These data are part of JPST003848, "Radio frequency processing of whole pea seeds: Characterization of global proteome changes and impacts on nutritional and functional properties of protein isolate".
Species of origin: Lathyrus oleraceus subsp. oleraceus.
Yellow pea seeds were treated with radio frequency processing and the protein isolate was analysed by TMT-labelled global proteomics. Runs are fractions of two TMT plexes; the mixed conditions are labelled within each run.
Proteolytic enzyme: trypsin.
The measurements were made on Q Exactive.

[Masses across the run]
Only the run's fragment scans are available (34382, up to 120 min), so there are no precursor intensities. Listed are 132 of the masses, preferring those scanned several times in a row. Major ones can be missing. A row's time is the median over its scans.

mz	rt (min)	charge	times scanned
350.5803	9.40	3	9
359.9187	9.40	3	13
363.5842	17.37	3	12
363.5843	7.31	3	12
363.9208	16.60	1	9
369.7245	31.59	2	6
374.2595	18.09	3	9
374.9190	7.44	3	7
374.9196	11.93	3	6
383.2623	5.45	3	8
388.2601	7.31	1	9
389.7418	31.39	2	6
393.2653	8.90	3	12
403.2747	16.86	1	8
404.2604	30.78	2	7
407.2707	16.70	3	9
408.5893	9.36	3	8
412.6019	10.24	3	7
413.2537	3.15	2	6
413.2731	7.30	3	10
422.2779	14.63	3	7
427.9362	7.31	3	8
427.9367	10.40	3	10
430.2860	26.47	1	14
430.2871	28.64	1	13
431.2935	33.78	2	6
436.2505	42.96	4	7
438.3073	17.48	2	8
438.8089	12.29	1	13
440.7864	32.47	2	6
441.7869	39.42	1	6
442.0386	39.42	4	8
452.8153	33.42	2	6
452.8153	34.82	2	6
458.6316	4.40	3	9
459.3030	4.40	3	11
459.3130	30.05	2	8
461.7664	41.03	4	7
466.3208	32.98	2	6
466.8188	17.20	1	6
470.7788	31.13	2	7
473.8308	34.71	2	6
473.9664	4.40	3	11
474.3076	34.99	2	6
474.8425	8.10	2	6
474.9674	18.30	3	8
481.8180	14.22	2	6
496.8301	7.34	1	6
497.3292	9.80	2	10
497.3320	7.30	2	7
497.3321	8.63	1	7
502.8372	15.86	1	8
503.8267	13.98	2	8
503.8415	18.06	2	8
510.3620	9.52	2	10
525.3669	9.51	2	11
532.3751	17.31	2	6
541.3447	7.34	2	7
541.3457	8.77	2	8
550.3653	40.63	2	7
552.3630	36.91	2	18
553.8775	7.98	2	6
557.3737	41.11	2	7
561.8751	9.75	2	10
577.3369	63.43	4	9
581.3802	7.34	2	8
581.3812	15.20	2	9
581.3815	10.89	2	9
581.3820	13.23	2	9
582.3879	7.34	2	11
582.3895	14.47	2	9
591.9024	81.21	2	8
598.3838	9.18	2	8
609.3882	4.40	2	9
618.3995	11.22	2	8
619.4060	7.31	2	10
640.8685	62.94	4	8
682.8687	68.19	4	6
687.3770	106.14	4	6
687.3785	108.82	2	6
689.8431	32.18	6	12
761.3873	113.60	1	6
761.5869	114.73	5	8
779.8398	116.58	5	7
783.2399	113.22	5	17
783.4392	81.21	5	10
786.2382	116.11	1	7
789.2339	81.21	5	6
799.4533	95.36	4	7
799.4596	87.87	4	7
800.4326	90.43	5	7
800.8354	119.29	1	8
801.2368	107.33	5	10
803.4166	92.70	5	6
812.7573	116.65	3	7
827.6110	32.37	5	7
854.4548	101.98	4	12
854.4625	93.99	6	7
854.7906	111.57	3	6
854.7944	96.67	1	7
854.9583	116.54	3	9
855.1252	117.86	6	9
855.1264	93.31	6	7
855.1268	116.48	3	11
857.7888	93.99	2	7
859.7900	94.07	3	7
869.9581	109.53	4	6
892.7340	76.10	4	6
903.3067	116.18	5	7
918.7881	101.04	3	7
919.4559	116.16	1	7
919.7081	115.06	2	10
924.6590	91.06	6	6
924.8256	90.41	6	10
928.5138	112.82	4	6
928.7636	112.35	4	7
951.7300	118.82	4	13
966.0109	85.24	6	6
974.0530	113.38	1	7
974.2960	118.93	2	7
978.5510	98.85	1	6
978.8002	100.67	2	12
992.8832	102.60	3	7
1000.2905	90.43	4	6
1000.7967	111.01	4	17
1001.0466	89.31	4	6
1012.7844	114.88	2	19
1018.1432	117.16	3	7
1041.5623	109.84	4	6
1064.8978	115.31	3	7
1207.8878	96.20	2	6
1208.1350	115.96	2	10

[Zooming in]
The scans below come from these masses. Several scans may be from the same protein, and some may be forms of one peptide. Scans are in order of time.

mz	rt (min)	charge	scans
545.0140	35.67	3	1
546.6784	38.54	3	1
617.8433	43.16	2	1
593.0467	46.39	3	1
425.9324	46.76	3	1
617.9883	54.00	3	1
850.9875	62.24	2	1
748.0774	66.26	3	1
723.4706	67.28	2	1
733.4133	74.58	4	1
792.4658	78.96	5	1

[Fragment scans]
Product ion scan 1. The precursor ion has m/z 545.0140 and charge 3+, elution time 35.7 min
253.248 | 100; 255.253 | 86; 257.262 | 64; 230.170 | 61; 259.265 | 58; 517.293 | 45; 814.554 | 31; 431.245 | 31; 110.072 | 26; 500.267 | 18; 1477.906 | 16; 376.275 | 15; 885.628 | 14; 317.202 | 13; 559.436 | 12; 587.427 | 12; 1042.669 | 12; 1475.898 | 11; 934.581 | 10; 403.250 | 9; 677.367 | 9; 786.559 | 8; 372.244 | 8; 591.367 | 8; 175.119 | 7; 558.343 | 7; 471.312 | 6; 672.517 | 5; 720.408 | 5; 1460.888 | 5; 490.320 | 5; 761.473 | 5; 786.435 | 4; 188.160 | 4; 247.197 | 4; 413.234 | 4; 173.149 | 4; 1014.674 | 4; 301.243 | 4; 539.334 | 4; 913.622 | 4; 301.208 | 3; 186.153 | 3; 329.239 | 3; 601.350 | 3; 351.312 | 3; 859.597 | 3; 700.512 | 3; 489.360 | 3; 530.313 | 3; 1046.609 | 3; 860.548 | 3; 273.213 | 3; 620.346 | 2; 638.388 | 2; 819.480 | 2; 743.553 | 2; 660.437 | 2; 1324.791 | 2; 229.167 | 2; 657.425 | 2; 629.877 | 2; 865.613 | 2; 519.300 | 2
Possible identities:
  [TMT6plex]-K[TMT6plex]LNVETNK[TMT6plex], 0.99
Annotated peaks:
253.248 | 100 [?]; 255.253 | 86 [?]; 257.262 | 64 [?]; 230.170 | 61 [tag ion]; 259.265 | 58 [?]; 517.293 | 45 [?]; 814.554 | 31 [b3]; 431.245 | 31 [?]; 110.072 | 26 [?]; 500.267 | 18 [?]; 1477.906 | 16 [?]; 376.275 | 15 [y1]; 885.628 | 14 [a4]; 317.202 | 13 [?]; 559.436 | 12 [a1]; 587.427 | 12 [b1]; 1042.669 | 12 [b5]; 1475.898 | 11 [?]; 934.581 | 10 [?]; 403.250 | 9 [?]; 677.367 | 9 [?]; 786.559 | 8 [a3]; 372.244 | 8 [?]; 591.367 | 8 [y3]; 175.119 | 7 [?]; 558.343 | 7 [?]; 471.312 | 6 [?]; 672.517 | 5 [a2]; 720.408 | 5 [y4]; 1460.888 | 5 [?]; 490.320 | 5 [y2]; 761.473 | 5 [?]; 786.435 | 4 [?]; 188.160 | 4 [?]; 247.197 | 4 [?]; 413.234 | 4 [?]; 173.149 | 4 [?]; 1014.674 | 4 [a5]; 301.243 | 4 [?]; 539.334 | 4 [precursor-NH3+++]; 913.622 | 4 [b4]; 301.208 | 3 [?]; 186.153 | 3 [?]; 329.239 | 3 [?]; 601.350 | 3 [?]; 351.312 | 3 [?]; 859.597 | 3 [?]; 700.512 | 3 [b2]; 489.360 | 3 [?]; 530.313 | 3 [?]; 1046.609 | 3 [y7]; 860.548 | 3 [?]; 273.213 | 3 [?]; 620.346 | 2 [?]; 638.388 | 2 [?]; 819.480 | 2 [y5]; 743.553 | 2 [?]; 660.437 | 2 [?]; 1324.791 | 2 [?]; 229.167 | 2 [?]; 657.425 | 2 [?]; 629.877 | 2 [?]; 865.613 | 2 [?]; 519.300 | 2 [?]

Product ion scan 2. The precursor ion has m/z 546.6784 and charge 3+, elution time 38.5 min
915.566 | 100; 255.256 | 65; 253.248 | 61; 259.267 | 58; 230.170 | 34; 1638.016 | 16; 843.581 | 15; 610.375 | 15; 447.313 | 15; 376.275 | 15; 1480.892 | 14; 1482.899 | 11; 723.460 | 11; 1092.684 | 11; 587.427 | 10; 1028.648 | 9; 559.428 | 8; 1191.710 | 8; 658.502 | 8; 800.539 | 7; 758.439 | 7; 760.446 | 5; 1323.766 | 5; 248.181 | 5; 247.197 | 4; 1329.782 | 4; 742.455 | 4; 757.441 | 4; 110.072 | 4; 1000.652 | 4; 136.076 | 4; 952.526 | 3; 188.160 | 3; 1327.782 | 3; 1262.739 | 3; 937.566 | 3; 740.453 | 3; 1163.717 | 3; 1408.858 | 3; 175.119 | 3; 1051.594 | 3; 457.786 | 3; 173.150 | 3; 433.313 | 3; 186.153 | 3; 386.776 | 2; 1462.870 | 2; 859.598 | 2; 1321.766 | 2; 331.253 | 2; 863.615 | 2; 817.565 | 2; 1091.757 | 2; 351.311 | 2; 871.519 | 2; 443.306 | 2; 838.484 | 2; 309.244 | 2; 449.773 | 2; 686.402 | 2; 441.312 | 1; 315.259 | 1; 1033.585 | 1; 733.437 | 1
Possible identities:
  [TMT6plex]-K[TMT6plex]VNDIYAK[TMT6plex], 0.99
Annotated peaks:
915.566 | 100 [b4]; 255.256 | 65 [?]; 253.248 | 61 [?]; 259.267 | 58 [?]; 230.170 | 34 [tag ion]; 1638.016 | 16 [precursor]; 843.581 | 15 [?]; 610.375 | 15 [y3]; 447.313 | 15 [y2]; 376.275 | 15 [y1]; 1480.892 | 14 [?]; 1482.899 | 11 [?]; 723.460 | 11 [y4]; 1092.684 | 11 [?]; 587.427 | 10 [b1]; 1028.648 | 9 [b5]; 559.428 | 8 [a1]; 1191.710 | 8 [b6]; 658.502 | 8 [a2]; 800.539 | 7 [b3]; 758.439 | 7 [?]; 760.446 | 5 [?]; 1323.766 | 5 [?]; 248.181 | 5 [?]; 247.197 | 4 [?]; 1329.782 | 4 [?]; 742.455 | 4 [?]; 757.441 | 4 [?]; 110.072 | 4 [?]; 1000.652 | 4 [a5]; 136.076 | 4 [Imm-Y]; 952.526 | 3 [y6]; 188.160 | 3 [?]; 1327.782 | 3 [?]; 1262.739 | 3 [b7]; 937.566 | 3 [?]; 740.453 | 3 [?]; 1163.717 | 3 [a6]; 1408.858 | 3 [?]; 175.119 | 3 [?]; 1051.594 | 3 [y7]; 457.786 | 3 [?]; 173.150 | 3 [?]; 433.313 | 3 [?]; 186.153 | 3 [?]; 386.776 | 2 [?]; 1462.870 | 2 [?]; 859.598 | 2 [?]; 1321.766 | 2 [?]; 331.253 | 2 [?]; 863.615 | 2 [?]; 817.565 | 2 [?]; 1091.757 | 2 [?]; 351.311 | 2 [?]; 871.519 | 2 [?]; 443.306 | 2 [?]; 838.484 | 2 [y5]; 309.244 | 2 [?]; 449.773 | 2 [b4-NH3++]; 686.402 | 2 [?]; 441.312 | 1 [?]; 315.259 | 1 [?]; 1033.585 | 1 [y7-H2O]; 733.437 | 1 [?]

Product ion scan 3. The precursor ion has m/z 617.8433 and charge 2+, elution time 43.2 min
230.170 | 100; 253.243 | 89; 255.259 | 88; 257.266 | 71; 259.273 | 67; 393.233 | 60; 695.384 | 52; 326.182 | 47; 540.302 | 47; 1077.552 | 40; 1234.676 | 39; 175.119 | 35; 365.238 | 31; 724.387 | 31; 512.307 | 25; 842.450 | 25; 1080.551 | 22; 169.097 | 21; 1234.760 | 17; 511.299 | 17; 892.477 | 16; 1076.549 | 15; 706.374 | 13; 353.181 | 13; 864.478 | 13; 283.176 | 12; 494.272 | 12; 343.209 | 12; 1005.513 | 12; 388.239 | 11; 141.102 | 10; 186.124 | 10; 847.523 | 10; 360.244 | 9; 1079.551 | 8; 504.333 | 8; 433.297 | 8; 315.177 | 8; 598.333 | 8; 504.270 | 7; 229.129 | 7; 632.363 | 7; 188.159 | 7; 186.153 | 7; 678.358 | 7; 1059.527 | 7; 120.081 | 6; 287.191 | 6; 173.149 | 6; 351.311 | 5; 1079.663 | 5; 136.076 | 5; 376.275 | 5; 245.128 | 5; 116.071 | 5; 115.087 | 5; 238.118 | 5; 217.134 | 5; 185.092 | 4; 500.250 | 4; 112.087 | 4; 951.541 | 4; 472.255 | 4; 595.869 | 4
Possible identities:
  [TMT6plex]-YFPSPAPAR, 0.99
Annotated peaks:
230.170 | 100 [tag ion]; 253.243 | 89 [?]; 255.259 | 88 [?]; 257.266 | 71 [?]; 259.273 | 67 [?]; 393.233 | 60 [b1]; 695.384 | 52 [y7]; 326.182 | 47 [y3-NH3]; 540.302 | 47 [b2]; 1077.552 | 40 [?]; 1234.676 | 39 [precursor]; 175.119 | 35 [y1]; 365.238 | 31 [a1]; 724.387 | 31 [b4]; 512.307 | 25 [a2]; 842.450 | 25 [y8]; 1080.551 | 22 [?]; 169.097 | 21 [?]; 1234.760 | 17 [?]; 511.299 | 17 [y5]; 892.477 | 16 [b6]; 1076.549 | 15 [?]; 706.374 | 13 [b4-H2O]; 353.181 | 13 [int. PSPA]; 864.478 | 13 [a6]; 283.176 | 12 [?]; 494.272 | 12 [y5-NH3]; 343.209 | 12 [y3]; 1005.513 | 12 [?]; 388.239 | 11 [?]; 141.102 | 10 [?]; 186.124 | 10 [?]; 847.523 | 10 [?]; 360.244 | 9 [?]; 1079.551 | 8 [?]; 504.333 | 8 [?]; 433.297 | 8 [?]; 315.177 | 8 [?]; 598.333 | 8 [y6]; 504.270 | 7 [?]; 229.129 | 7 [y2-NH3]; 632.363 | 7 [?]; 188.159 | 7 [?]; 186.153 | 7 [?]; 678.358 | 7 [y7-NH3]; 1059.527 | 7 [?]; 120.081 | 6 [Imm-F]; 287.191 | 6 [?]; 173.149 | 6 [?]; 351.311 | 5 [?]; 1079.663 | 5 [?]; 136.076 | 5 [Imm-Y]; 376.275 | 5 [?]; 245.128 | 5 [?]; 116.071 | 5 [?]; 115.087 | 5 [?]; 238.118 | 5 [?]; 217.134 | 5 [?]; 185.092 | 4 [?]; 500.250 | 4 [?]; 112.087 | 4 [Imm-R-NH3]; 951.541 | 4 [?]; 472.255 | 4 [?]; 595.869 | 4 [?]

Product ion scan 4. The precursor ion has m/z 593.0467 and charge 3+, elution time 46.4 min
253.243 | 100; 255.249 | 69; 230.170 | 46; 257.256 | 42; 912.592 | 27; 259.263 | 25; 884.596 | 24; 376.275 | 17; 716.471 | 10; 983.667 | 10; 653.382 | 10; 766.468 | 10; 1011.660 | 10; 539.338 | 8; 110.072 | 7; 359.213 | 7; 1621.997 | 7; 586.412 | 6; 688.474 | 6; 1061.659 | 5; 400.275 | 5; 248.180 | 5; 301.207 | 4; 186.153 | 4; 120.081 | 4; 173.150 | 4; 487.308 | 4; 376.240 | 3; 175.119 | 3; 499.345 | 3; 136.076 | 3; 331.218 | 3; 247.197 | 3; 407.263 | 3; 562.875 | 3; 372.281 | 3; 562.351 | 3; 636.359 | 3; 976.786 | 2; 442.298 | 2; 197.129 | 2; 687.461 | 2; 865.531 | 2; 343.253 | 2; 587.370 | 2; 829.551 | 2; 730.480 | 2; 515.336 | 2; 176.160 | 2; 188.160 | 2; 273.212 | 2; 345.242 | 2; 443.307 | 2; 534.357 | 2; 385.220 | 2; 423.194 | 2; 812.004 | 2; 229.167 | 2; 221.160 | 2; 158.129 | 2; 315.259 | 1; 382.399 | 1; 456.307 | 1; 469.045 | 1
Possible identities:
  [TMT6plex]-EK[TMT6plex]PVVLNYK[TMT6plex], 0.99
Annotated peaks:
253.243 | 100 [?]; 255.249 | 69 [?]; 230.170 | 46 [tag ion]; 257.256 | 42 [?]; 912.592 | 27 [b4]; 259.263 | 25 [?]; 884.596 | 24 [a4]; 376.275 | 17 [y1]; 716.471 | 10 [b2]; 983.667 | 10 [a5]; 653.382 | 10 [y3]; 766.468 | 10 [y4]; 1011.660 | 10 [b5]; 539.338 | 8 [y2]; 110.072 | 7 [?]; 359.213 | 7 [b1]; 1621.997 | 7 [?]; 586.412 | 6 [?]; 688.474 | 6 [a2]; 1061.659 | 5 [y7]; 400.275 | 5 [?]; 248.180 | 5 [?]; 301.207 | 4 [?]; 186.153 | 4 [?]; 120.081 | 4 [?]; 173.150 | 4 [?]; 487.308 | 4 [?]; 376.240 | 3 [?]; 175.119 | 3 [?]; 499.345 | 3 [?]; 136.076 | 3 [Imm-Y]; 331.218 | 3 [a1]; 247.197 | 3 [?]; 407.263 | 3 [b3++]; 562.875 | 3 [b6++]; 372.281 | 3 [?]; 562.351 | 3 [?]; 636.359 | 3 [y3-NH3]; 976.786 | 2 [?]; 442.298 | 2 [?]; 197.129 | 2 [?]; 687.461 | 2 [?]; 865.531 | 2 [y5]; 343.253 | 2 [?]; 587.370 | 2 [precursor-NH3+++]; 829.551 | 2 [?]; 730.480 | 2 [?]; 515.336 | 2 [?]; 176.160 | 2 [?]; 188.160 | 2 [?]; 273.212 | 2 [?]; 345.242 | 2 [?]; 443.307 | 2 [?]; 534.357 | 2 [?]; 385.220 | 2 [?]; 423.194 | 2 [?]; 812.004 | 2 [?]; 229.167 | 2 [?]; 221.160 | 2 [?]; 158.129 | 2 [?]; 315.259 | 1 [?]; 382.399 | 1 [?]; 456.307 | 1 [?]; 469.045 | 1 [?]

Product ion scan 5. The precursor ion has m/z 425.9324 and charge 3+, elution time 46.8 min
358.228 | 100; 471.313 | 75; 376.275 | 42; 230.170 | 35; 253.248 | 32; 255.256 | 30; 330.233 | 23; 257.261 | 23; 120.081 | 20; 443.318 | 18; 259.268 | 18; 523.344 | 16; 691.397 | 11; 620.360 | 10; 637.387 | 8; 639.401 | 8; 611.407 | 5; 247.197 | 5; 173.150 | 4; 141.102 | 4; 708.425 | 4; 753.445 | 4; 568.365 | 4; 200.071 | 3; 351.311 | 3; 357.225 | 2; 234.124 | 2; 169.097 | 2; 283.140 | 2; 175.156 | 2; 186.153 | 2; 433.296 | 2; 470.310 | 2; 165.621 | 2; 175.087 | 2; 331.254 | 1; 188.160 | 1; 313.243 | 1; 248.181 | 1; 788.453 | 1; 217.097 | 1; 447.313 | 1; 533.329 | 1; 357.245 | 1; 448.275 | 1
Possible identities:
  [TMT6plex]-QLPANFK[TMT6plex], 0.99
Annotated peaks:
358.228 | 100 [b1]; 471.313 | 75 [b2]; 376.275 | 42 [y1]; 230.170 | 35 [tag ion]; 253.248 | 32 [?]; 255.256 | 30 [?]; 330.233 | 23 [a1]; 257.261 | 23 [?]; 120.081 | 20 [Imm-F]; 443.318 | 18 [a2]; 259.268 | 18 [?]; 523.344 | 16 [y2]; 691.397 | 11 [y4-NH3]; 620.360 | 10 [y3-NH3]; 637.387 | 8 [y3]; 639.401 | 8 [b4]; 611.407 | 5 [a4]; 247.197 | 5 [?]; 173.150 | 4 [?]; 141.102 | 4 [int. PA-CO]; 708.425 | 4 [y4]; 753.445 | 4 [b5]; 568.365 | 4 [b3]; 200.071 | 3 [?]; 351.311 | 3 [?]; 357.225 | 2 [?]; 234.124 | 2 [?]; 169.097 | 2 [int. PA]; 283.140 | 2 [int. PAN]; 175.156 | 2 [?]; 186.153 | 2 [?]; 433.296 | 2 [?]; 470.310 | 2 [?]; 165.621 | 2 [?]; 175.087 | 2 [?]; 331.254 | 1 [?]; 188.160 | 1 [?]; 313.243 | 1 [?]; 248.181 | 1 [?]; 788.453 | 1 [y5-NH3]; 217.097 | 1 [?]; 447.313 | 1 [?]; 533.329 | 1 [?]; 357.245 | 1 [?]; 448.275 | 1 [?]

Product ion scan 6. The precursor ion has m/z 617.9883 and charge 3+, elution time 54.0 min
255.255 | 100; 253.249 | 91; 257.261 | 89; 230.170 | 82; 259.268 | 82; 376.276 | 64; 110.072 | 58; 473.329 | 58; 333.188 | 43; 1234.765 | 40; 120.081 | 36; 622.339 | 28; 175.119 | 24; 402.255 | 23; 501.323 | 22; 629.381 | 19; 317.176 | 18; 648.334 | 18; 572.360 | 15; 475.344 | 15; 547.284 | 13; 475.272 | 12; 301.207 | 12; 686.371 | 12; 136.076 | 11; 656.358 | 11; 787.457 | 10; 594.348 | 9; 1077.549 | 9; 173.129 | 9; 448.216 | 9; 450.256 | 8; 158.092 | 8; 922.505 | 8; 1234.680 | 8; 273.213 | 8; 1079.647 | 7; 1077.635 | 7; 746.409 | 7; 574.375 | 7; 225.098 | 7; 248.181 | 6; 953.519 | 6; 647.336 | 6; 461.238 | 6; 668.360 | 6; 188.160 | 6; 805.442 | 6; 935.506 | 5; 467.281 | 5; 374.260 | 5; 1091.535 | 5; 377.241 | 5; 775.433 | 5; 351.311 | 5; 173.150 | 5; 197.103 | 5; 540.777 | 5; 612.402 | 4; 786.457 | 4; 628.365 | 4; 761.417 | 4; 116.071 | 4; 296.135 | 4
Possible identities:
  [+229.1629]-SGTFPLC[+45.9877]DGSHVK[+229.1629], 0.90
Annotated peaks:
255.255 | 100 [?]; 253.249 | 91 [?]; 257.261 | 89 [?]; 230.170 | 82 [tag ion]; 259.268 | 82 [?]; 376.276 | 64 [y1]; 110.072 | 58 [Imm-H]; 473.329 | 58 [?]; 333.188 | 43 [?]; 1234.765 | 40 [?]; 120.081 | 36 [Imm-F]; 622.339 | 28 [b4]; 175.119 | 24 [?]; 402.255 | 23 [?]; 501.323 | 22 [?]; 629.381 | 19 [?]; 317.176 | 18 [?]; 648.334 | 18 [?]; 572.360 | 15 [?]; 475.344 | 15 [y2]; 547.284 | 13 [?]; 475.272 | 12 [b3]; 301.207 | 12 [?]; 686.371 | 12 [?]; 136.076 | 11 [?]; 656.358 | 11 [?]; 787.457 | 10 [?]; 594.348 | 9 [a4]; 1077.549 | 9 [?]; 173.129 | 9 [?]; 448.216 | 9 [?]; 450.256 | 8 [?]; 158.092 | 8 [?]; 922.505 | 8 [?]; 1234.680 | 8 [?]; 273.213 | 8 [?]; 1079.647 | 7 [?]; 1077.635 | 7 [?]; 746.409 | 7 [?]; 574.375 | 7 [?]; 225.098 | 7 [?]; 248.181 | 6 [?]; 953.519 | 6 [?]; 647.336 | 6 [?]; 461.238 | 6 [?]; 668.360 | 6 [?]; 188.160 | 6 [?]; 805.442 | 6 [?]; 935.506 | 5 [?]; 467.281 | 5 [?]; 374.260 | 5 [?]; 1091.535 | 5 [?]; 377.241 | 5 [?]; 775.433 | 5 [?]; 351.311 | 5 [?]; 173.150 | 5 [?]; 197.103 | 5 [?]; 540.777 | 5 [?]; 612.402 | 4 [y3]; 786.457 | 4 [?]; 628.365 | 4 [?]; 761.417 | 4 [?]; 116.071 | 4 [?]; 296.135 | 4 [?]

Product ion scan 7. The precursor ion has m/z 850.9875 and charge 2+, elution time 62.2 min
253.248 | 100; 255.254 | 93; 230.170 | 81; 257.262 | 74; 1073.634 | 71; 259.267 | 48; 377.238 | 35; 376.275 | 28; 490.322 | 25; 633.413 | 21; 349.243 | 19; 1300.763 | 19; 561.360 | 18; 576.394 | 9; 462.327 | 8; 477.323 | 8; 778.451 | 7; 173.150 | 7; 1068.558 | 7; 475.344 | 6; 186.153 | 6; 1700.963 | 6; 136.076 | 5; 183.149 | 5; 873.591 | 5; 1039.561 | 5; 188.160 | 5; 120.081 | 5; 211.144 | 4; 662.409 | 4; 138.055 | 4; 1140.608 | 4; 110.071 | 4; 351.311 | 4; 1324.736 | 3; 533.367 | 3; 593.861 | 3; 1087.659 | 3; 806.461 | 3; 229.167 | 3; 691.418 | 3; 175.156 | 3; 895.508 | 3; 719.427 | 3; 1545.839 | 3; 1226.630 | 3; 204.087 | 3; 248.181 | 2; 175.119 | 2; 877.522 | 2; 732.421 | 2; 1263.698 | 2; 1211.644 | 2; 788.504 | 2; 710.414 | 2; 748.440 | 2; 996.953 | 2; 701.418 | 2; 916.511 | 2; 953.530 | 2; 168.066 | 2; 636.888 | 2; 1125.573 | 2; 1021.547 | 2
Possible identities:
  [TMT6plex]-FLATGSFDGTVK[TMT6plex], 0.99
Annotated peaks:
253.248 | 100 [?]; 255.254 | 93 [?]; 230.170 | 81 [tag ion]; 257.262 | 74 [?]; 1073.634 | 71 [?]; 259.267 | 48 [?]; 377.238 | 35 [b1]; 376.275 | 28 [y1]; 490.322 | 25 [b2]; 633.413 | 21 [y4]; 349.243 | 19 [a1]; 1300.763 | 19 [?]; 561.360 | 18 [b3]; 576.394 | 9 [y3]; 462.327 | 8 [a2]; 477.323 | 8 [?]; 778.451 | 7 [?]; 173.150 | 7 [?]; 1068.558 | 7 [b8]; 475.344 | 6 [y2]; 186.153 | 6 [?]; 1700.963 | 6 [precursor]; 136.076 | 5 [?]; 183.149 | 5 [?]; 873.591 | 5 [?]; 1039.561 | 5 [y8]; 188.160 | 5 [?]; 120.081 | 5 [Imm-F]; 211.144 | 4 [?]; 662.409 | 4 [b4]; 138.055 | 4 [?]; 1140.608 | 4 [y9]; 110.071 | 4 [?]; 351.311 | 4 [?]; 1324.736 | 3 [y11]; 533.367 | 3 [a3]; 593.861 | 3 [?]; 1087.659 | 3 [?]; 806.461 | 3 [b6]; 229.167 | 3 [?]; 691.418 | 3 [?]; 175.156 | 3 [?]; 895.508 | 3 [y6]; 719.427 | 3 [b5]; 1545.839 | 3 [?]; 1226.630 | 3 [b10]; 204.087 | 3 [?]; 248.181 | 2 [?]; 175.119 | 2 [?]; 877.522 | 2 [?]; 732.421 | 2 [?]; 1263.698 | 2 [?]; 1211.644 | 2 [y10]; 788.504 | 2 [?]; 710.414 | 2 [?]; 748.440 | 2 [y5]; 996.953 | 2 [?]; 701.418 | 2 [b5-H2O]; 916.511 | 2 [?]; 953.530 | 2 [b7]; 168.066 | 2 [?]; 636.888 | 2 [?]; 1125.573 | 2 [b9]; 1021.547 | 2 [y8-H2O]

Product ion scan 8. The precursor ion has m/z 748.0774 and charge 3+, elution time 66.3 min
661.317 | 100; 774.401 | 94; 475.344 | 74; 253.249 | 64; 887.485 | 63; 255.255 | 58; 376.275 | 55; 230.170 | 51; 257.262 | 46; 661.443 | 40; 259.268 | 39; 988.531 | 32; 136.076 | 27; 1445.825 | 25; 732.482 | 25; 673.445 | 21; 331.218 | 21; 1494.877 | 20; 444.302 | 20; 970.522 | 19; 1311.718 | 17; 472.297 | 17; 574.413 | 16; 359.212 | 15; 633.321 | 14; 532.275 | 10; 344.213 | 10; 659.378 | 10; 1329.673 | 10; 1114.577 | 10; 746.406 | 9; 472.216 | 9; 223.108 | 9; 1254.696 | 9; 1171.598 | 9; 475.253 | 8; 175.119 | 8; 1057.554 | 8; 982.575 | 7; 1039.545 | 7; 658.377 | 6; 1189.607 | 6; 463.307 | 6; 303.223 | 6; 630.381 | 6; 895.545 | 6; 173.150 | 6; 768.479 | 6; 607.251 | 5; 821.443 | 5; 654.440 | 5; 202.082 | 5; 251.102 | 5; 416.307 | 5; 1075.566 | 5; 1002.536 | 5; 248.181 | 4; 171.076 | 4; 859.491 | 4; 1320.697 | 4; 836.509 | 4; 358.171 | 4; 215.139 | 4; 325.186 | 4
Possible identities:
  [TMT6plex]-NMGEILTSGGASYASVVK[TMT6plex], 0.99
Annotated peaks:
661.317 | 100 [b4]; 774.401 | 94 [b5]; 475.344 | 74 [y2]; 253.249 | 64 [?]; 887.485 | 63 [b6]; 255.255 | 58 [?]; 376.275 | 55 [y1]; 230.170 | 51 [tag ion]; 257.262 | 46 [?]; 661.443 | 40 [y4]; 259.268 | 39 [?]; 988.531 | 32 [b7]; 136.076 | 27 [Imm-Y]; 1445.825 | 25 [?]; 732.482 | 25 [y5]; 673.445 | 21 [?]; 331.218 | 21 [?]; 1494.877 | 20 [?]; 444.302 | 20 [?]; 970.522 | 19 [b7-H2O]; 1311.718 | 17 [?]; 472.297 | 17 [?]; 574.413 | 16 [y3]; 359.212 | 15 [?]; 633.321 | 14 [a4]; 532.275 | 10 [b3]; 344.213 | 10 [b1]; 659.378 | 10 [?]; 1329.673 | 10 [b12-H2O]; 1114.577 | 10 [b9-H2O]; 746.406 | 9 [a5]; 472.216 | 9 [?]; 223.108 | 9 [int. SY-CO]; 1254.696 | 9 [y11]; 1171.598 | 9 [b10-H2O]; 475.253 | 8 [b2]; 175.119 | 8 [?]; 1057.554 | 8 [b8-H2O]; 982.575 | 7 [y7]; 1039.545 | 7 [?]; 658.377 | 6 [?]; 1189.607 | 6 [b10]; 463.307 | 6 [?]; 303.223 | 6 [?]; 630.381 | 6 [?]; 895.545 | 6 [y6]; 173.150 | 6 [?]; 768.479 | 6 [?]; 607.251 | 5 [?]; 821.443 | 5 [?]; 654.440 | 5 [?]; 202.082 | 5 [int. SGG]; 251.102 | 5 [int. SY]; 416.307 | 5 [?]; 1075.566 | 5 [b8]; 1002.536 | 5 [?]; 248.181 | 4 [?]; 171.076 | 4 [?]; 859.491 | 4 [a6]; 1320.697 | 4 [?]; 836.509 | 4 [?]; 358.171 | 4 [?]; 215.139 | 4 [int. LT]; 325.186 | 4 [?]
Likely also present: [TMT6plex]-ELWYPLSK[TMT6plex] (2+), giving 463.307 y2; 472.297 b2; 658.377 b3; 673.445 y4; 821.443 b4; 836.509 y5

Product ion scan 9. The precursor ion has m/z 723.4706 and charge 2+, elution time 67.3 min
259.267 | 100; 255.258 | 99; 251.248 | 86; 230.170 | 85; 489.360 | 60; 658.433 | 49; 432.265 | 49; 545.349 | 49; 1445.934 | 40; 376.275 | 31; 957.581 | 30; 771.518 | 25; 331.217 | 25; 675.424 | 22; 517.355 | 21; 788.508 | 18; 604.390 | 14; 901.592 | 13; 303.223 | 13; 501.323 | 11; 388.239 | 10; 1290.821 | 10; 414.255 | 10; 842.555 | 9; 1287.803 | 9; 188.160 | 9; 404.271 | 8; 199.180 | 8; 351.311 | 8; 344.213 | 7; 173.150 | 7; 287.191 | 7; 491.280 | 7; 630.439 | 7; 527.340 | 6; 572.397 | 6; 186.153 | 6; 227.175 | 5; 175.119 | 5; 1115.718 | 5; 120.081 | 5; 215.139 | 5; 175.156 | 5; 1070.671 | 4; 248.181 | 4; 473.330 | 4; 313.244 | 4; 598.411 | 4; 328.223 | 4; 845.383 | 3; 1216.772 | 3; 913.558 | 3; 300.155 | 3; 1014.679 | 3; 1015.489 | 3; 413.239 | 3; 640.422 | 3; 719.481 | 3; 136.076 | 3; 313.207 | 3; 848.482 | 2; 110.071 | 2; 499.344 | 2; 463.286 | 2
Possible identities:
  [TMT6plex]-TTILLADLK[TMT6plex], 0.99
Annotated peaks:
259.267 | 100 [?]; 255.258 | 99 [?]; 251.248 | 86 [?]; 230.170 | 85 [tag ion]; 489.360 | 60 [y2]; 658.433 | 49 [b4]; 432.265 | 49 [b2]; 545.349 | 49 [b3]; 1445.934 | 40 [precursor]; 376.275 | 31 [y1]; 957.581 | 30 [b7]; 771.518 | 25 [b5]; 331.217 | 25 [b1]; 675.424 | 22 [y4]; 517.355 | 21 [a3]; 788.508 | 18 [y5]; 604.390 | 14 [y3]; 901.592 | 13 [y6]; 303.223 | 13 [a1]; 501.323 | 11 [?]; 388.239 | 10 [?]; 1290.821 | 10 [?]; 414.255 | 10 [b2-H2O]; 842.555 | 9 [b6]; 1287.803 | 9 [?]; 188.160 | 9 [?]; 404.271 | 8 [a2]; 199.180 | 8 [int. IL-CO]; 351.311 | 8 [?]; 344.213 | 7 [?]; 173.150 | 7 [?]; 287.191 | 7 [?]; 491.280 | 7 [?]; 630.439 | 7 [a4]; 527.340 | 6 [b3-H2O]; 572.397 | 6 [?]; 186.153 | 6 [?]; 227.175 | 5 [int. IL]; 175.119 | 5 [?]; 1115.718 | 5 [y8]; 120.081 | 5 [?]; 215.139 | 5 [int. TI]; 175.156 | 5 [?]; 1070.671 | 4 [b8]; 248.181 | 4 [?]; 473.330 | 4 [?]; 313.244 | 4 [?]; 598.411 | 4 [?]; 328.223 | 4 [int. TIL]; 845.383 | 3 [?]; 1216.772 | 3 [?]; 913.558 | 3 [?]; 300.155 | 3 [int. LAD]; 1014.679 | 3 [y7]; 1015.489 | 3 [?]; 413.239 | 3 [int. LLAD]; 640.422 | 3 [b4-H2O]; 719.481 | 3 [?]; 136.076 | 3 [?]; 313.207 | 3 [?]; 848.482 | 2 [?]; 110.071 | 2 [?]; 499.344 | 2 [?]; 463.286 | 2 [?]

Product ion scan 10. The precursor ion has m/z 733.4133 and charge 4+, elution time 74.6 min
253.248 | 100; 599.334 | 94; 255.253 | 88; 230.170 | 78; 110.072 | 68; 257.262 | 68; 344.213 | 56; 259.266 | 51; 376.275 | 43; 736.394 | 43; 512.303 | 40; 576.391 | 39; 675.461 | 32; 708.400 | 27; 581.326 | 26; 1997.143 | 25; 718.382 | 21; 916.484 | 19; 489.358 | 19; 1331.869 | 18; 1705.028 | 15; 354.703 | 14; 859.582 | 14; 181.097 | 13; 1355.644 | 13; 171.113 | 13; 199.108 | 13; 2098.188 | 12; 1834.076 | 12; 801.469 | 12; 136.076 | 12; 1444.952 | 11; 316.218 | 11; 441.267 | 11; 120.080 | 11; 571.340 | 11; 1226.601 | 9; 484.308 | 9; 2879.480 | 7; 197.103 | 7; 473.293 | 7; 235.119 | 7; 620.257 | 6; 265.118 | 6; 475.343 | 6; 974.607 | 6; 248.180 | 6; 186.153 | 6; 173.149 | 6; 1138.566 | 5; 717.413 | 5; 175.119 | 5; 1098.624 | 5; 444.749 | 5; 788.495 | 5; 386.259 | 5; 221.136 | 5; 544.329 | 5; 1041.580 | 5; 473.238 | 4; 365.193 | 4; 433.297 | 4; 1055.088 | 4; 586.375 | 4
Possible identities:
  [TMT6plex]-NPASHPTYEEMIK[TMT6plex]DAIVSLK[TMT6plex], 0.99
Annotated peaks:
253.248 | 100 [?]; 599.334 | 94 [b4]; 255.253 | 88 [?]; 230.170 | 78 [tag ion]; 110.072 | 68 [Imm-H]; 257.262 | 68 [?]; 344.213 | 56 [b1]; 259.266 | 51 [?]; 376.275 | 43 [y1]; 736.394 | 43 [b5]; 512.303 | 40 [b3]; 576.391 | 39 [y3]; 675.461 | 32 [y4]; 708.400 | 27 [a5]; 581.326 | 26 [b4-H2O]; 1997.143 | 25 [y13]; 718.382 | 21 [b5-H2O]; 916.484 | 19 [b7-H2O]; 489.358 | 19 [y2]; 1331.869 | 18 [y8]; 1705.028 | 15 [y11]; 354.703 | 14 [?]; 859.582 | 14 [y6]; 181.097 | 13 [int. PT-H2O]; 1355.644 | 13 [b10]; 171.113 | 13 [int. PT-CO]; 199.108 | 13 [int. PT]; 2098.188 | 12 [y14]; 1834.076 | 12 [y12]; 801.469 | 12 [?]; 136.076 | 12 [Imm-Y]; 1444.952 | 11 [y9]; 316.218 | 11 [a1]; 441.267 | 11 [b2]; 120.080 | 11 [?]; 571.340 | 11 [a4]; 1226.601 | 9 [b9]; 484.308 | 9 [a3]; 2879.480 | 7 [?]; 197.103 | 7 [?]; 473.293 | 7 [int. K[TMT6plex]D]; 235.119 | 7 [int. HP]; 620.257 | 6 [int. PTYEE]; 265.118 | 6 [int. TY]; 475.343 | 6 [?]; 974.607 | 6 [y7]; 248.180 | 6 [?]; 186.153 | 6 [?]; 173.149 | 6 [?]; 1138.566 | 5 [?]; 717.413 | 5 [int. MIK[TMT6plex]D]; 175.119 | 5 [?]; 1098.624 | 5 [?]; 444.749 | 5 [?]; 788.495 | 5 [y10++]; 386.259 | 5 [y5-NH3++]; 221.136 | 5 [?]; 544.329 | 5 [int. K[TMT6plex]DA]; 1041.580 | 5 [?]; 473.238 | 4 [?]; 365.193 | 4 [?]; 433.297 | 4 [?]; 1055.088 | 4 [?]; 586.375 | 4 [int. IK[TMT6plex]D]

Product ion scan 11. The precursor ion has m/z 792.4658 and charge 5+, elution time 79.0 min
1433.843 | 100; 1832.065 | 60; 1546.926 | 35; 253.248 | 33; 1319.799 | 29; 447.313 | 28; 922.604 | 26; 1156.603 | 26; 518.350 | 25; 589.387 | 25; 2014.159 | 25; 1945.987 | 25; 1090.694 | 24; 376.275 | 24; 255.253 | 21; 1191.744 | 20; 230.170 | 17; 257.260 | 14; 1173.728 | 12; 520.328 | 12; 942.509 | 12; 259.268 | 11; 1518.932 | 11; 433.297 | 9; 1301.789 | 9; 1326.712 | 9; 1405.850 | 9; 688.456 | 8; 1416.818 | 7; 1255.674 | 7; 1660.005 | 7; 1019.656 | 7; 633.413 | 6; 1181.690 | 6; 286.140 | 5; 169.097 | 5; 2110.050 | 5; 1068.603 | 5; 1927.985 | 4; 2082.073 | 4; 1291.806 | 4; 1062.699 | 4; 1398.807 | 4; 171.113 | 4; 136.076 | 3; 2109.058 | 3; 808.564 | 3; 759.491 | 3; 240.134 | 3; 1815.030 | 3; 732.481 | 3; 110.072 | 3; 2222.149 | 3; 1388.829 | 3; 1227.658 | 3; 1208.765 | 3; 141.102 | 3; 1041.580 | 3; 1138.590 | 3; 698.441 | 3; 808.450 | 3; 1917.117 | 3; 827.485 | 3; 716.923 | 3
Possible identities:
  [TMT6plex]-RIPVINPATQNIIGDIPAATK[TMT6plex]EDVDVAVAAAK[TMT6plex], 0.99
Annotated peaks:
1433.843 | 100 [b11]; 1832.065 | 60 [b15]; 1546.926 | 35 [b12]; 253.248 | 33 [?]; 1319.799 | 29 [b10]; 447.313 | 28 [y2]; 922.604 | 26 [b6]; 1156.603 | 26 [?]; 518.350 | 25 [y3]; 589.387 | 25 [y4]; 2014.159 | 25 [y16]; 1945.987 | 25 [?]; 1090.694 | 24 [b8]; 376.275 | 24 [y1]; 255.253 | 21 [?]; 1191.744 | 20 [b9]; 230.170 | 17 [tag ion]; 257.260 | 14 [?]; 1173.728 | 12 [b9-H2O]; 520.328 | 12 [?]; 942.509 | 12 [?]; 259.268 | 11 [?]; 1518.932 | 11 [a12]; 433.297 | 9 [?]; 1301.789 | 9 [b10-H2O]; 1326.712 | 9 [?]; 1405.850 | 9 [a11]; 688.456 | 8 [y5]; 1416.818 | 7 [b11-NH3]; 1255.674 | 7 [?]; 1660.005 | 7 [b13]; 1019.656 | 7 [b7]; 633.413 | 6 [?]; 1181.690 | 6 [?]; 286.140 | 5 [int. IGD]; 169.097 | 5 [int. PA]; 2110.050 | 5 [?]; 1068.603 | 5 [?]; 1927.985 | 4 [?]; 2082.073 | 4 [?]; 1291.806 | 4 [a10]; 1062.699 | 4 [a8]; 1398.807 | 4 [?]; 171.113 | 4 [int. IG]; 136.076 | 3 [?]; 2109.058 | 3 [?]; 808.564 | 3 [b5]; 759.491 | 3 [y6]; 240.134 | 3 [int. PAA]; 1815.030 | 3 [b15-NH3]; 732.481 | 3 [?]; 110.072 | 3 [?]; 2222.149 | 3 [?]; 1388.829 | 3 [?]; 1227.658 | 3 [?]; 1208.765 | 3 [?]; 141.102 | 3 [int. PA-CO]; 1041.580 | 3 [?]; 1138.590 | 3 [?]; 698.441 | 3 [int. PAATK[TMT6plex]]; 808.450 | 3 [?]; 1917.117 | 3 [y15]; 827.485 | 3 [int. PAATK[TMT6plex]E]; 716.923 | 3 [?]

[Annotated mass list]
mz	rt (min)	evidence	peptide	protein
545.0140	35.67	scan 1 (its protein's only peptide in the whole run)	[TMT6plex]-K[TMT6plex]LNVETNK[TMT6plex]	Clathrin light chain (A0A9D5H0Z2) (rests on one peptide)
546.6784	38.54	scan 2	[TMT6plex]-K[TMT6plex]VNDIYAK[TMT6plex]	Uncharacterized protein (A0A9D5AJ66)
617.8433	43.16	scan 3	[TMT6plex]-YFPSPAPAR	Uncharacterized protein (A0A9D5AJ66)
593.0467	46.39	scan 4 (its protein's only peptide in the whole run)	[TMT6plex]-EK[TMT6plex]PVVLNYK[TMT6plex]	3-oxo-5-alpha-steroid 4-dehydrogenase C-terminal domain-containing protein (A0A9D4Y6G0) (rests on one peptide)
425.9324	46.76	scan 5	[TMT6plex]-QLPANFK[TMT6plex]	Histone H1 (P08283)
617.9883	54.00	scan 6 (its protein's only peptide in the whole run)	[+229.1629]-SGTFPLC[+45.9877]DGSHVK[+229.1629]	Iron-binding zinc finger CDGSH type domain-containing protein (A0A9D5BJR6) (rests on one peptide)
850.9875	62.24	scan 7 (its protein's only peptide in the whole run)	[TMT6plex]-FLATGSFDGTVK[TMT6plex]	Angio-associated migratory cell protein (A0A9D5A5C9) (rests on one peptide)
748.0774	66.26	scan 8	[TMT6plex]-NMGEILTSGGASYASVVK[TMT6plex]	Uncharacterized protein (A0A9D5AJ66)
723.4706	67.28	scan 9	[TMT6plex]-TTILLADLK[TMT6plex]	Uncharacterized protein (A0A9D5AJ66)
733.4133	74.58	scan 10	[TMT6plex]-NPASHPTYEEMIK[TMT6plex]DAIVSLK[TMT6plex]	Histone H1 (P08283)
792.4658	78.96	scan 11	[TMT6plex]-RIPVINPATQNIIGDIPAATK[TMT6plex]EDVDVAVAAAK[TMT6plex]	AMADH2

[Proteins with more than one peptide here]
- Scans 2, 3, 8 and 9: 4 peptides of Uncharacterized protein (KIW84_054967, A0A9D5AJ66). These scans cover residues 119-145 and 149-165 of its 187 residues.
- Scans 5 and 10: 2 peptides of Histone H1 (P08283). These scans cover residues 58-77 and 97-103 of its 265 residues.